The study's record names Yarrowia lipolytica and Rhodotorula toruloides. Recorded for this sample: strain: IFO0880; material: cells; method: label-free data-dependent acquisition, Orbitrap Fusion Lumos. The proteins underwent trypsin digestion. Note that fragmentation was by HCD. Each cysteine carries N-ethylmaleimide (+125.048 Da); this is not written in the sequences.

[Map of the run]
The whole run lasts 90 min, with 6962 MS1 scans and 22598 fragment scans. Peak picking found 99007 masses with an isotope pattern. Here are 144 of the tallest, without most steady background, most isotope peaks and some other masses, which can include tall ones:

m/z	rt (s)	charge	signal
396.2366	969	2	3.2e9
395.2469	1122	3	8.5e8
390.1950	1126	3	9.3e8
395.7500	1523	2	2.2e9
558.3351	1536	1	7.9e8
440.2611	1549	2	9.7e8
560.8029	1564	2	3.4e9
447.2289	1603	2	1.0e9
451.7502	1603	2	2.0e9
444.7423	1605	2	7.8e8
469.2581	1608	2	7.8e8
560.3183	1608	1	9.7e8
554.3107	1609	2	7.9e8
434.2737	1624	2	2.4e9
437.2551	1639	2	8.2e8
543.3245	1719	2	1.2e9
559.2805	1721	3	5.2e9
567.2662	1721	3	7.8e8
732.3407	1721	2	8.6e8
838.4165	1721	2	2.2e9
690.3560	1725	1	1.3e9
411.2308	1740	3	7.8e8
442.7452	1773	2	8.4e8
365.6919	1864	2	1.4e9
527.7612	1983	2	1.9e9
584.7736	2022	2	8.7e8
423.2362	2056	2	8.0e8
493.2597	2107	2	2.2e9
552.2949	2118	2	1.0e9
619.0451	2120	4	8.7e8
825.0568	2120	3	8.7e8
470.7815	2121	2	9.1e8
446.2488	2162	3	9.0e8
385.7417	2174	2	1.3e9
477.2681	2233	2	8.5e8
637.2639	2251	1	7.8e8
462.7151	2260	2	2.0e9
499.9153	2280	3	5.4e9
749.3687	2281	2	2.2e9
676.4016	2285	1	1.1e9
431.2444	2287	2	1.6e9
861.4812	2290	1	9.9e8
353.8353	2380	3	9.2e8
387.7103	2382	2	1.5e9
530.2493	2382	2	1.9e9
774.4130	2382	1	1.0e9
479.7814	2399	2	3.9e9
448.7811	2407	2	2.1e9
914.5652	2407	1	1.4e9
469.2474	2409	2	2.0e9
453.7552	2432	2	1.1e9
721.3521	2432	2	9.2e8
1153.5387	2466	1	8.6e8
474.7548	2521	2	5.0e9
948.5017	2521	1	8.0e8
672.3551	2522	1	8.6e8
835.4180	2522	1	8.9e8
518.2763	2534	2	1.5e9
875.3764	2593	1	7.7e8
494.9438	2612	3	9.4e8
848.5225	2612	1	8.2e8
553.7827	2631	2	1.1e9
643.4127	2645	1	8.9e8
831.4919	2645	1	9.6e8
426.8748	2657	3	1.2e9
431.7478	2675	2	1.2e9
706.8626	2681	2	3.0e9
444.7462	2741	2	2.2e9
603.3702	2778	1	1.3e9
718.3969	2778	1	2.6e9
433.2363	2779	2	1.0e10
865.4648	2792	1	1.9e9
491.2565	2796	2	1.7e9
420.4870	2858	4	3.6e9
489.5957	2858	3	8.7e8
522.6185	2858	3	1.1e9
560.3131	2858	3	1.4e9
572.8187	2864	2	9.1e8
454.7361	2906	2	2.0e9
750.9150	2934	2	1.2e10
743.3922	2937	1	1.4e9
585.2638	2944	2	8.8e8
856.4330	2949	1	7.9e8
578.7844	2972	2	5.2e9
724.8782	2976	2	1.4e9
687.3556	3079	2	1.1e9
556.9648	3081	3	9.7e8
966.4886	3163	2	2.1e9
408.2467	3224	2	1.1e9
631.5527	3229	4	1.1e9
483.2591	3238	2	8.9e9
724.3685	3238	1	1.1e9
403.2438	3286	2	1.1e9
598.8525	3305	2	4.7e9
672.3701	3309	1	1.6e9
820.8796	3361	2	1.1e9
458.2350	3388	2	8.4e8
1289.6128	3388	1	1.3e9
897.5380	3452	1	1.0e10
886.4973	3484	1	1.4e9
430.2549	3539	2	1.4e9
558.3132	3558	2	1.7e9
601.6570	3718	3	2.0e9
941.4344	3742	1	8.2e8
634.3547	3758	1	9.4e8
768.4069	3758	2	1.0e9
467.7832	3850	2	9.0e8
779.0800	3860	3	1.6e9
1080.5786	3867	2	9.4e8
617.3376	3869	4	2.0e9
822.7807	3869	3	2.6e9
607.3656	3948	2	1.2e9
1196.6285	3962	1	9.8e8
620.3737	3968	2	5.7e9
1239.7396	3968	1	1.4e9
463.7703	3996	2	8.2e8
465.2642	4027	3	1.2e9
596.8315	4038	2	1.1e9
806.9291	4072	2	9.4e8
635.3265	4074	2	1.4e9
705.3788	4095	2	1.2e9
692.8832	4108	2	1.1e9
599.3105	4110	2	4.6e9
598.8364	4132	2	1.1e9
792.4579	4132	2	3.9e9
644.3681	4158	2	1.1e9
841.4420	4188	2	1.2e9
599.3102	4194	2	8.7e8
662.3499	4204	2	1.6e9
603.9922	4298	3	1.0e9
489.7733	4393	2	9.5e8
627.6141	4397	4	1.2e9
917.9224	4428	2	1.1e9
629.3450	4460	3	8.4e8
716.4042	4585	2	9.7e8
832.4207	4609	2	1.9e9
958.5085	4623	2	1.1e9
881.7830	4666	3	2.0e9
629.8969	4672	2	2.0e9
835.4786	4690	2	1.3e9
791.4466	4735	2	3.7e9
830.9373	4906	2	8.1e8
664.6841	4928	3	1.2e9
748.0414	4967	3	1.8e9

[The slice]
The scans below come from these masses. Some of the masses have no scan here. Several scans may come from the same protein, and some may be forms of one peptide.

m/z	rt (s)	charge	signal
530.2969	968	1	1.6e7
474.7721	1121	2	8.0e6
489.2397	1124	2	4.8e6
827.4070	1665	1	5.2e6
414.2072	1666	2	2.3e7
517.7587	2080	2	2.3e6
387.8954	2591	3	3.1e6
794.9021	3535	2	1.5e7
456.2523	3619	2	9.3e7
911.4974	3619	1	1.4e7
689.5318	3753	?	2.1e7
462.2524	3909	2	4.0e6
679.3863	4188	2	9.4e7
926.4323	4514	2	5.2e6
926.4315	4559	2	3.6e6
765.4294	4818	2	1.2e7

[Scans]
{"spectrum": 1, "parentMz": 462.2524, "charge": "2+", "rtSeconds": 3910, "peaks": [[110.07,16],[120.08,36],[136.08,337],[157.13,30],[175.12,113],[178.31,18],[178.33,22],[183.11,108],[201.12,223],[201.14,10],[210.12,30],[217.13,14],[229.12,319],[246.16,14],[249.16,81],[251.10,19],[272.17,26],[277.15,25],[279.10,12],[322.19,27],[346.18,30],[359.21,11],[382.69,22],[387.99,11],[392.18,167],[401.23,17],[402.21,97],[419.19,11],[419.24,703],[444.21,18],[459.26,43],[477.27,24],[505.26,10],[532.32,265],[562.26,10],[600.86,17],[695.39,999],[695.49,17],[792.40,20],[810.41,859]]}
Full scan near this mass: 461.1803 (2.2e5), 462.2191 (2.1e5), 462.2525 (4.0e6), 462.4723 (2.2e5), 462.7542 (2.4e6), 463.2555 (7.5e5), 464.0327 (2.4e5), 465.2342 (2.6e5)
Possible peptides:
* IDYLPFR (prob. 99%)
Source protein: BY PROTMAP: gi|342319919|gb|EGU11864.1| Pre-mRNA-processing ATP-dependent RNA helicase PRP5 [Rhodotorula glutinis ATCC 204091] (FGENESH: predicted gene_2.226, A0A0K3CDE0)
Marked peaks: 695.39 y5, 810.41 y6, 419.24 y3, 136.08 imm Y, 229.12 b2, 532.32 y4, 201.12 a2, 392.18 b3, 175.12 y1, 402.21 y3-NH3, 249.16 int. YL-CO, 120.08 imm F, 322.19 y2, 277.15 int. YL, 792.40 y6-H2O, 251.10 int. DY-CO, 401.23 y3-H2O, 279.10 int. DY

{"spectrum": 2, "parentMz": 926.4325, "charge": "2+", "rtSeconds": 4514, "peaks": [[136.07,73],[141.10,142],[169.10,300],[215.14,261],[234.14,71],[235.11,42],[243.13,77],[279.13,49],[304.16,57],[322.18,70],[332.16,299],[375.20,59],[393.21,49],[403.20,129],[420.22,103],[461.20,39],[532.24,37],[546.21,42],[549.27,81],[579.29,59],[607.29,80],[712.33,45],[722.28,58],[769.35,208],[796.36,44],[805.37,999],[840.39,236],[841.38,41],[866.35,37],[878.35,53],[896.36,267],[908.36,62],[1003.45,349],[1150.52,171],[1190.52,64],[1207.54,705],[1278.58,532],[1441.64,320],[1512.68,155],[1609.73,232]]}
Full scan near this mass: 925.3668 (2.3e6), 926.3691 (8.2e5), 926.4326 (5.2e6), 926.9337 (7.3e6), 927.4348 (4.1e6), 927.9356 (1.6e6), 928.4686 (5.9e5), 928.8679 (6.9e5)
Possible peptides:
* EIPAYAGFYAGYEWSK (prob. 99%)
Source protein: RHTO0S14e00804g1_1 (RHTO0S_14e00804g, A0A061BJN1)
Marked peaks: 805.37 y14 2+, 1207.54 y10, 1278.58 y11, 1003.45 y8, 1441.64 y12, 169.10 int. PA, 332.16 int. PAY, 215.14 a2, 840.39 y7, 1609.73 y14, 769.35 y6, 1150.52 y9, 1512.68 y13, 141.10 int. PA-CO, 403.20 y3-NH3, 420.22 y3, 549.27 y4, 607.29 int. PAYAGF, 243.13 b2, 136.07 imm Y, 234.14 y2, 322.18 b3-H2O, 1190.52 y10-NH3, 393.21 b4-H2O, 712.33 y5, 796.36 y14-H2O 2+, 235.11 int. AY, 532.24 y4-NH3

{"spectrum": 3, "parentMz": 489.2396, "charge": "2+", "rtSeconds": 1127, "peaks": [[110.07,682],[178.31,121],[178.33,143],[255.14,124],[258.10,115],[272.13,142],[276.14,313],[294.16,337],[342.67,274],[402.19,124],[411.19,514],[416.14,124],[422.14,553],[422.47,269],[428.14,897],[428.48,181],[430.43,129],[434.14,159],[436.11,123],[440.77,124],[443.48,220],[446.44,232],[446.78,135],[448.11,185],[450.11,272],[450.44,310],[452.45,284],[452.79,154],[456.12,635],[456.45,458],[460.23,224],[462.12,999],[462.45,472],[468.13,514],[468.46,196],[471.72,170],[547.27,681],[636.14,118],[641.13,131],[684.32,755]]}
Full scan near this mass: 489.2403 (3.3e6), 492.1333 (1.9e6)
Possible peptides:
* GVHHSGMPR (prob. 99%)
Source protein: BY PROTMAP: gi|472583546|gb|EMS21179.1| DNA/RNA helicase, DEAD/DEAH box type [Rhodosporidium toruloides NP11] gi|647396907|emb|CDR39593.1| RHTO0S04e06854g1_1 [Rhodosporidium toruloides] (FGENESH: predicted gene_1.276, A0A0K3C7H4)
Marked peaks: 684.32 y6, 110.07 imm H, 547.27 y5, 411.19 y7 2+, 294.16 b3, 276.14 b3-H2O, 342.67 y6 2+, 460.23 y4, 402.19 b8 2+, 255.14 y2-NH3

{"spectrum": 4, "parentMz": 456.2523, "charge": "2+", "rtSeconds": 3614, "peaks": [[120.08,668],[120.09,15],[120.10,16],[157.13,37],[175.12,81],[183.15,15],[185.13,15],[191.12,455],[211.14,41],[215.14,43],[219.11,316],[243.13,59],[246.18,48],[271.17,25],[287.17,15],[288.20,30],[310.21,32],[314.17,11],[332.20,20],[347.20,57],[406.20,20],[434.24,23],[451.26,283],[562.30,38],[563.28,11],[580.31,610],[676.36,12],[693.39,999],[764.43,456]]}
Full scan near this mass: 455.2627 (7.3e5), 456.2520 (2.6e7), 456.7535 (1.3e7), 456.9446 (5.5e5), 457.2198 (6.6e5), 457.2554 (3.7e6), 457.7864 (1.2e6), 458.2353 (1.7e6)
Possible peptides:
* FAIEYLR (prob. 99%)
Source protein: BY PROTMAP: gi|472583546|gb|EMS21179.1| DNA/RNA helicase, DEAD/DEAH box type [Rhodosporidium toruloides NP11] gi|647396907|emb|CDR39593.1| RHTO0S04e06854g1_1 [Rhodosporidium toruloides] (FGENESH: predicted gene_1.276, A0A0K3C7H4)
Marked peaks: 693.39 y5, 120.08 imm F, 580.31 y4, 764.43 y6, 191.12 a2, 219.11 b2, 451.26 y3, 175.12 y1, 243.13 int. IE, 347.20 y5 2+, 215.14 int. IE-CO, 562.30 y4-H2O, 157.13 int. AI-CO, 288.20 y2, 271.17 y2-NH3, 434.24 y3-NH3, 332.20 b3, 406.20 int. IEY, 185.13 int. AI, 676.36 y5-NH3, 314.17 int. AIE, 563.28 y4-NH3

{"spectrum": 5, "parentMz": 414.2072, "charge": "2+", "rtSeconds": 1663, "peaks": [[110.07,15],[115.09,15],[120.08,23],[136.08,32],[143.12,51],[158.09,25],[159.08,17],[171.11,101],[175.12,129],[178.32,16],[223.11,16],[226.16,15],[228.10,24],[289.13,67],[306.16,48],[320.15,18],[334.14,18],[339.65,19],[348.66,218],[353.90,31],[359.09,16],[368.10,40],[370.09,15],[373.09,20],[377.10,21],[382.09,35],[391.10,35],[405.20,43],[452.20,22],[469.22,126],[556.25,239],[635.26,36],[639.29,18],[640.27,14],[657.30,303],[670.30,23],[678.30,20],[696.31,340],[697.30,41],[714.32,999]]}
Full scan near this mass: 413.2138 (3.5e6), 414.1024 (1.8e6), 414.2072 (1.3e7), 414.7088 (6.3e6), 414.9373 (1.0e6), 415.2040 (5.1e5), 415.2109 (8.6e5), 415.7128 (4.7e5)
Possible peptides:
* IGTSYMR (prob. 99%)
Source protein: BY PROTMAP: gi|472583649|gb|EMS21273.1| stress-induced-phosphoprotein 1 [Rhodosporidium toruloides NP11] gi|647403308|emb|CDR49450.1| RHTO0S26e02036g1_1 [Rhodosporidium toruloides] (FGENESH: predicted gene_4.209, A0A0K3CDB1)
Marked peaks: 714.32 y6, 696.31 y6-H2O, 657.30 y5, 556.25 y4, 348.66 y6-H2O 2+, 175.12 y1, 469.22 y3, 171.11 b2, 289.13 y2-NH3, 143.12 a2, 306.16 y2, 405.20 parent-H2O 2+, 697.30 y6-NH3, 136.08 imm Y, 158.09 y1-NH3, 452.20 y3-NH3, 320.15 y5-H2O 2+, 639.29 y5-H2O, 159.08 int. GT, 640.27 y5-NH3

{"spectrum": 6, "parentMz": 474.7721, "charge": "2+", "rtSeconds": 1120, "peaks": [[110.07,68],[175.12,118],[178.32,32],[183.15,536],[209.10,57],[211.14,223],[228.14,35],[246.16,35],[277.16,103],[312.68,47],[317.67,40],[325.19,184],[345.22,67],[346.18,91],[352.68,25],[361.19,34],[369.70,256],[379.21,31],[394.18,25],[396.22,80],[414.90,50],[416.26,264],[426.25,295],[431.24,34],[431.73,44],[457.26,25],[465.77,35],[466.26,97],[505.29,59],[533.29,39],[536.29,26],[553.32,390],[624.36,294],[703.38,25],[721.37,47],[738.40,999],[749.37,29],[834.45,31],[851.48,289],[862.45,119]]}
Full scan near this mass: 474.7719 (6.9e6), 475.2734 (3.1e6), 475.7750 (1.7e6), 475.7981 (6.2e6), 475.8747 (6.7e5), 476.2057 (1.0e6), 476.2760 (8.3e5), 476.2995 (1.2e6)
Possible peptides:
* PLNAHAVAR (prob. 99%)
Source protein: ATP-dependent RNA helicase (FGENESH: predicted gene_7.208, A0A0K3CH85)
Marked peaks: 738.40 y7, 183.15 a2, 553.32 y5, 426.25 y8 2+, 624.36 y6, 851.48 y8, 416.26 y4, 369.70 y7 2+, 211.14 b2, 325.19 b3, 175.12 y1, 277.16 y5 2+, 466.26 parent-NH3 2+, 396.22 b4, 110.07 imm H, 345.22 y3, 209.10 int. AH, 312.68 y6 2+, 721.37 y7-NH3, 465.77 parent-H2O 2+, 228.14 int. LN, 246.16 y2, 361.19 y7-NH3 2+, 834.45 y8-NH3, 379.21 b8-NH3 2+, 536.29 y5-NH3, 703.38 b7, 394.18 int. NAHA

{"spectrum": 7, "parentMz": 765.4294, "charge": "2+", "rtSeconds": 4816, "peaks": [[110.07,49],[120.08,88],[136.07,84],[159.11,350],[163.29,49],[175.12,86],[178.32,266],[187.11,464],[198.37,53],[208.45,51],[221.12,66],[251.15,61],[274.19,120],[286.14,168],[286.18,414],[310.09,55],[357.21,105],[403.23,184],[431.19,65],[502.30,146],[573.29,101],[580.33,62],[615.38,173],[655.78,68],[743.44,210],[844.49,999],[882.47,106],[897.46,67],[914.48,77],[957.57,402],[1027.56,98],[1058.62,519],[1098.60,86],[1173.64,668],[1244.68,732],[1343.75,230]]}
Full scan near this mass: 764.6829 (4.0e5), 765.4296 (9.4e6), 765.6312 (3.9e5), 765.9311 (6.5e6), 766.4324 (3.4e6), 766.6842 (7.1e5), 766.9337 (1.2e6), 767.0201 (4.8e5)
Possible peptides:
* SVVADTITQIVEVR (prob. 99%)
Source protein: BY PROTMAP: gi|342319919|gb|EGU11864.1| Pre-mRNA-processing ATP-dependent RNA helicase PRP5 [Rhodotorula glutinis ATCC 204091] (FGENESH: predicted gene_2.226, A0A0K3CDE0)
Marked peaks: 844.49 y7, 1244.68 y11, 1173.64 y10, 1058.62 y9, 187.11 b2, 286.18 b3, 957.57 y8, 159.11 a2, 1343.75 y12, 743.44 y6, 403.23 y3, 615.38 y5, 286.14 int. VAD, 502.30 y4, 274.19 y2, 357.21 b4, 573.29 b6, 175.12 y1, 897.46 b9-H2O

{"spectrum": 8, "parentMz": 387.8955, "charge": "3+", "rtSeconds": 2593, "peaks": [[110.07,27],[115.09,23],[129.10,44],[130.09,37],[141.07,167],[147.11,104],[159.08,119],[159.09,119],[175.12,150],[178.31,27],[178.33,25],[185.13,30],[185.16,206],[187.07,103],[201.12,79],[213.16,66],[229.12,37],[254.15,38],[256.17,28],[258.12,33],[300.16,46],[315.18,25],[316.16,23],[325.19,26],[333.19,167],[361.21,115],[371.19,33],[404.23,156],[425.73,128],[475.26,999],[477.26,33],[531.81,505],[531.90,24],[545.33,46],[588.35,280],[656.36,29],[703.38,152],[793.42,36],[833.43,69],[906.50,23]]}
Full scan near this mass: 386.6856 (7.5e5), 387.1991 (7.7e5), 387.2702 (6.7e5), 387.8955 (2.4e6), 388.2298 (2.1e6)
Possible peptides:
* VLVENLYRR (prob. 98%)
Source protein: BY PROTMAP: gi|472583546|gb|EMS21179.1| DNA/RNA helicase, DEAD/DEAH box type [Rhodosporidium toruloides NP11] gi|647396907|emb|CDR39593.1| RHTO0S04e06854g1_1 [Rhodosporidium toruloides] (FGENESH: predicted gene_1.276, A0A0K3C7H4)
Marked peaks: 475.26 y7 2+, 531.81 y8 2+, 185.16 a2, 175.12 y1, 425.73 y6 2+, 361.21 y5 2+, 201.12 int. VE-CO, 833.43 y6-NH3, 213.16 b2, 229.12 int. VE, 477.26 y3-NH3
Likely interfering peptide: ADLAAWK [z=2] - 147.11 y1, 187.07 b2, 300.16 b3, 333.19 y2, 371.19 b4, 404.23 y3, 588.35 y5, 703.38 y6

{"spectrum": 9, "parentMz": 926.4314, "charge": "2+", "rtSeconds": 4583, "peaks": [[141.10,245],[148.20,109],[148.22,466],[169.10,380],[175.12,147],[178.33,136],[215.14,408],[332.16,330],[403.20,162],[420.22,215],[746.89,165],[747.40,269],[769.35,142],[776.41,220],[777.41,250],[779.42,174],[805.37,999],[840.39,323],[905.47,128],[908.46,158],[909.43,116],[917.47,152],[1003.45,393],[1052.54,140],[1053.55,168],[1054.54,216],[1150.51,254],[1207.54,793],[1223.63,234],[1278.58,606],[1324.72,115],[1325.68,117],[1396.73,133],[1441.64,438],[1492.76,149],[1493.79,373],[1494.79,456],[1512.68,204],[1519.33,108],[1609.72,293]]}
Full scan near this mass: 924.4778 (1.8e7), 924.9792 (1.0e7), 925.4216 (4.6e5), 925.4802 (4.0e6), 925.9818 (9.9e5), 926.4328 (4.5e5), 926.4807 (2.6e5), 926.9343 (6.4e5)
The same precursor as scan 2. The peaks in common include scan 2's y8, y9, y10, y11, y12, y13, y14 and y14 2+.
Possible peptides:
* EIPAYAGFYAGYEWSK (prob. 99%)
Source protein: RHTO0S14e00804g1_1 (RHTO0S_14e00804g, A0A061BJN1)
Marked peaks: 805.37 y14 2+, 1207.54 y10, 1278.58 y11, 1441.64 y12, 215.14 a2, 1003.45 y8, 169.10 int. PA, 332.16 int. PAY, 840.39 y7, 1609.72 y14, 1150.51 y9, 141.10 int. PA-CO, 420.22 y3, 1512.68 y13, 403.20 y3-NH3, 769.35 y6

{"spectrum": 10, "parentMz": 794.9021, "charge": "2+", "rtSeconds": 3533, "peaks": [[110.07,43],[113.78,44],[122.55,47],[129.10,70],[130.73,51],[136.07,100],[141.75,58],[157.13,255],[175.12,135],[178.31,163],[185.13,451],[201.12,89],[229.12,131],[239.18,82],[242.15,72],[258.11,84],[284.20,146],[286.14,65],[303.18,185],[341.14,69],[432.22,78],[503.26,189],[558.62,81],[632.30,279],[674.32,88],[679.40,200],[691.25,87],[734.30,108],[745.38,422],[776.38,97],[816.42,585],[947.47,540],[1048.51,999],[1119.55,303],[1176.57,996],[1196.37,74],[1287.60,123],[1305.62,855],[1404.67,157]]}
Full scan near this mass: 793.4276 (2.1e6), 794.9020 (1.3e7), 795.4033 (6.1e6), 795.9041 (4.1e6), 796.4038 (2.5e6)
Possible peptides:
* ALVEGATMALEAEQR (prob. 99%)
Source protein: BY PROTMAP: gi|342319919|gb|EGU11864.1| Pre-mRNA-processing ATP-dependent RNA helicase PRP5 [Rhodotorula glutinis ATCC 204091] (FGENESH: predicted gene_2.226, A0A0K3CDE0)
Marked peaks: 1048.51 y9, 1176.57 y11, 1305.62 y12, 816.42 y7, 947.47 y8, 185.13 b2, 745.38 y6, 1119.55 y10, 632.30 y5, 157.13 a2, 503.26 y4, 303.18 y2, 1404.67 y13, 284.20 b3, 175.12 y1, 229.12 int. VE, 1287.60 y12-H2O, 201.12 int. VE-CO, 258.11 int. EQ, 432.22 y3, 286.14 int. VEG

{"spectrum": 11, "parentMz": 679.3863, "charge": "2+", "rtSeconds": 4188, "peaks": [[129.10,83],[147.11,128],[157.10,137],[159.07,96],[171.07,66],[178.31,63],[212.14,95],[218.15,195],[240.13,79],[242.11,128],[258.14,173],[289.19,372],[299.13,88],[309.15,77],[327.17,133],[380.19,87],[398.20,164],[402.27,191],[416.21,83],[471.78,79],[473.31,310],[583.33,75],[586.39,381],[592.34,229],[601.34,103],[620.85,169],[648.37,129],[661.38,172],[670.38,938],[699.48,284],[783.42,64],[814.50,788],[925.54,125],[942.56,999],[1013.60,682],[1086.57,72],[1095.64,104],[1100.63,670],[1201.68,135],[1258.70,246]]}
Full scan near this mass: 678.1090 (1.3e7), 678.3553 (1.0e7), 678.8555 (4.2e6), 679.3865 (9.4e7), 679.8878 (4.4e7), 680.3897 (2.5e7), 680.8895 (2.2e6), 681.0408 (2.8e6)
Possible peptides:
* VGTSAQDILALAAK (prob. 99%)
Source protein: BY PROTMAP: gi|342319919|gb|EGU11864.1| Pre-mRNA-processing ATP-dependent RNA helicase PRP5 [Rhodotorula glutinis ATCC 204091] (FGENESH: predicted gene_2.226, A0A0K3CDE0)
Marked peaks: 942.56 y9, 670.38 parent-H2O 2+, 814.50 y8, 1013.60 y10, 1100.63 y11, 586.39 y6, 289.19 y3, 473.31 y5, 699.48 y7, 1258.70 y13, 592.34 y12-H2O 2+, 218.15 y2, 402.27 y4, 258.14 b3, 620.85 y13-H2O 2+, 398.20 b5-H2O, 157.10 b2, 1201.68 y12, 327.17 b4-H2O, 147.11 y1, 925.54 y9-NH3, 601.34 y12 2+, 159.07 int. GT, 416.21 b5, 129.10 a2, 240.13 b3-H2O, 471.78 y9 2+

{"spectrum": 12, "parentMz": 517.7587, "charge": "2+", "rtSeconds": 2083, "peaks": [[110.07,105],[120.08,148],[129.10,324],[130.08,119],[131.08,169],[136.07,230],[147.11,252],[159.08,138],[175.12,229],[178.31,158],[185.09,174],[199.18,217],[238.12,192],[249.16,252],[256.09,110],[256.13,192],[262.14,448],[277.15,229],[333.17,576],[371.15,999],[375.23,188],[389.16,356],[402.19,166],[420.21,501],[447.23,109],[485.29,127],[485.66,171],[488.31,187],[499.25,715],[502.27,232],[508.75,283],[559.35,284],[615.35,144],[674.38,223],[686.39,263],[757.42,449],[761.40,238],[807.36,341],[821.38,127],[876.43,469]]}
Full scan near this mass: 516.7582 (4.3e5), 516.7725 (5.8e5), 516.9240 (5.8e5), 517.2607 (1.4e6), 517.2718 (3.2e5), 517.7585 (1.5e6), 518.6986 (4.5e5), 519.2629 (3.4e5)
Possible peptides:
* GTDSDALLSR (prob. 99%)
Source protein: Leucine carboxyl methyltransferase 1 (AAT19DRAFT_14800, A0A2T0A8V0)
Marked peaks: 876.43 y8, 559.35 y5, 508.75 parent-H2O 2+, 761.40 y7, 175.12 y1, 674.38 y6, 375.23 y3, 488.31 y4, 131.08 a2, 159.08 b2, 256.09 b3-H2O

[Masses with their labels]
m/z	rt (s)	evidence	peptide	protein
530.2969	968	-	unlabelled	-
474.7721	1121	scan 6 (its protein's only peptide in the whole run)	PLNAHAVAR	ATP-dependent RNA helicase (A0A0K3CH85) (rests on one peptide)
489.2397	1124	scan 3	GVHHSGMPR	BY PROTMAP: gi|472583546|gb|EMS21179.1| DNA/RNA helicase, DEAD/DEAH box type [Rhodosporidium toruloides NP11] gi|647396907|emb|CDR39593.1| RHTO0S04e06854g1_1 [Rhodosporidium toruloides] (A0A0K3C7H4)
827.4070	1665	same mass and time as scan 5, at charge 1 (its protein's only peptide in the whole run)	IGTSYMR	BY PROTMAP: gi|472583649|gb|EMS21273.1| stress-induced-phosphoprotein 1 [Rhodosporidium toruloides NP11] gi|647403308|emb|CDR49450.1| RHTO0S26e02036g1_1 [Rhodosporidium toruloides] (A0A0K3CDB1) (rests on one peptide)
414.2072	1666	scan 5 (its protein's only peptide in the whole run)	IGTSYMR	BY PROTMAP: gi|472583649|gb|EMS21273.1| stress-induced-phosphoprotein 1 [Rhodosporidium toruloides NP11] gi|647403308|emb|CDR49450.1| RHTO0S26e02036g1_1 [Rhodosporidium toruloides] (A0A0K3CDB1) (rests on one peptide)
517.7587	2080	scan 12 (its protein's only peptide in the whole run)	GTDSDALLSR	Leucine carboxyl methyltransferase 1 (A0A2T0A8V0) (rests on one peptide)
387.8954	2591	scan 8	VLVENLYRR	BY PROTMAP: gi|472583546|gb|EMS21179.1| DNA/RNA helicase, DEAD/DEAH box type [Rhodosporidium toruloides NP11] gi|647396907|emb|CDR39593.1| RHTO0S04e06854g1_1 [Rhodosporidium toruloides] (A0A0K3C7H4)
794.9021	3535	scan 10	ALVEGATMALEAEQR	BY PROTMAP: gi|342319919|gb|EGU11864.1| Pre-mRNA-processing ATP-dependent RNA helicase PRP5 [Rhodotorula glutinis ATCC 204091] (A0A0K3CDE0)
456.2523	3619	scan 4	FAIEYLR	BY PROTMAP: gi|472583546|gb|EMS21179.1| DNA/RNA helicase, DEAD/DEAH box type [Rhodosporidium toruloides NP11] gi|647396907|emb|CDR39593.1| RHTO0S04e06854g1_1 [Rhodosporidium toruloides] (A0A0K3C7H4)
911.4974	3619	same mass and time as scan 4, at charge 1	FAIEYLR	BY PROTMAP: gi|472583546|gb|EMS21179.1| DNA/RNA helicase, DEAD/DEAH box type [Rhodosporidium toruloides NP11] gi|647396907|emb|CDR39593.1| RHTO0S04e06854g1_1 [Rhodosporidium toruloides] (A0A0K3C7H4)
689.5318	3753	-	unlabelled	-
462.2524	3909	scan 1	IDYLPFR	BY PROTMAP: gi|342319919|gb|EGU11864.1| Pre-mRNA-processing ATP-dependent RNA helicase PRP5 [Rhodotorula glutinis ATCC 204091] (A0A0K3CDE0)
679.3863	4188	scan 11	VGTSAQDILALAAK	BY PROTMAP: gi|342319919|gb|EGU11864.1| Pre-mRNA-processing ATP-dependent RNA helicase PRP5 [Rhodotorula glutinis ATCC 204091] (A0A0K3CDE0)
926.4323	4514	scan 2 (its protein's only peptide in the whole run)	EIPAYAGFYAGYEWSK	RHTO0S14e00804g1_1 (A0A061BJN1) (rests on one peptide)
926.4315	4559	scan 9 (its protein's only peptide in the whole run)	EIPAYAGFYAGYEWSK	RHTO0S14e00804g1_1 (A0A061BJN1) (rests on one peptide)
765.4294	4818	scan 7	SVVADTITQIVEVR	BY PROTMAP: gi|342319919|gb|EGU11864.1| Pre-mRNA-processing ATP-dependent RNA helicase PRP5 [Rhodotorula glutinis ATCC 204091] (A0A0K3CDE0)

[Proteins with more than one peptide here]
- Scans 1, 7, 10 and 11: 4 peptides of BY PROTMAP: gi|342319919|gb|EGU11864.1| Pre-mRNA-processing ATP-dependent RNA helicase PRP5 [Rhodotorula glutinis ATCC 204091] (FGENESH: predicted gene_2.226, A0A0K3CDE0). These scans cover residues 499-512, 528-534, 789-802 and 1199-1213 of its 1534 residues.
- Scans 3, 4 and 8: 3 peptides of BY PROTMAP: gi|472583546|gb|EMS21179.1| DNA/RNA helicase, DEAD/DEAH box type [Rhodosporidium toruloides NP11] gi|647396907|emb|CDR39593.1| RHTO0S04e06854g1_1 [Rhodosporidium toruloides] (FGENESH: predicted gene_1.276, A0A0K3C7H4). These scans cover residues 1337-1345, 1349-1357 and 1493-1499 of its 1831 residues.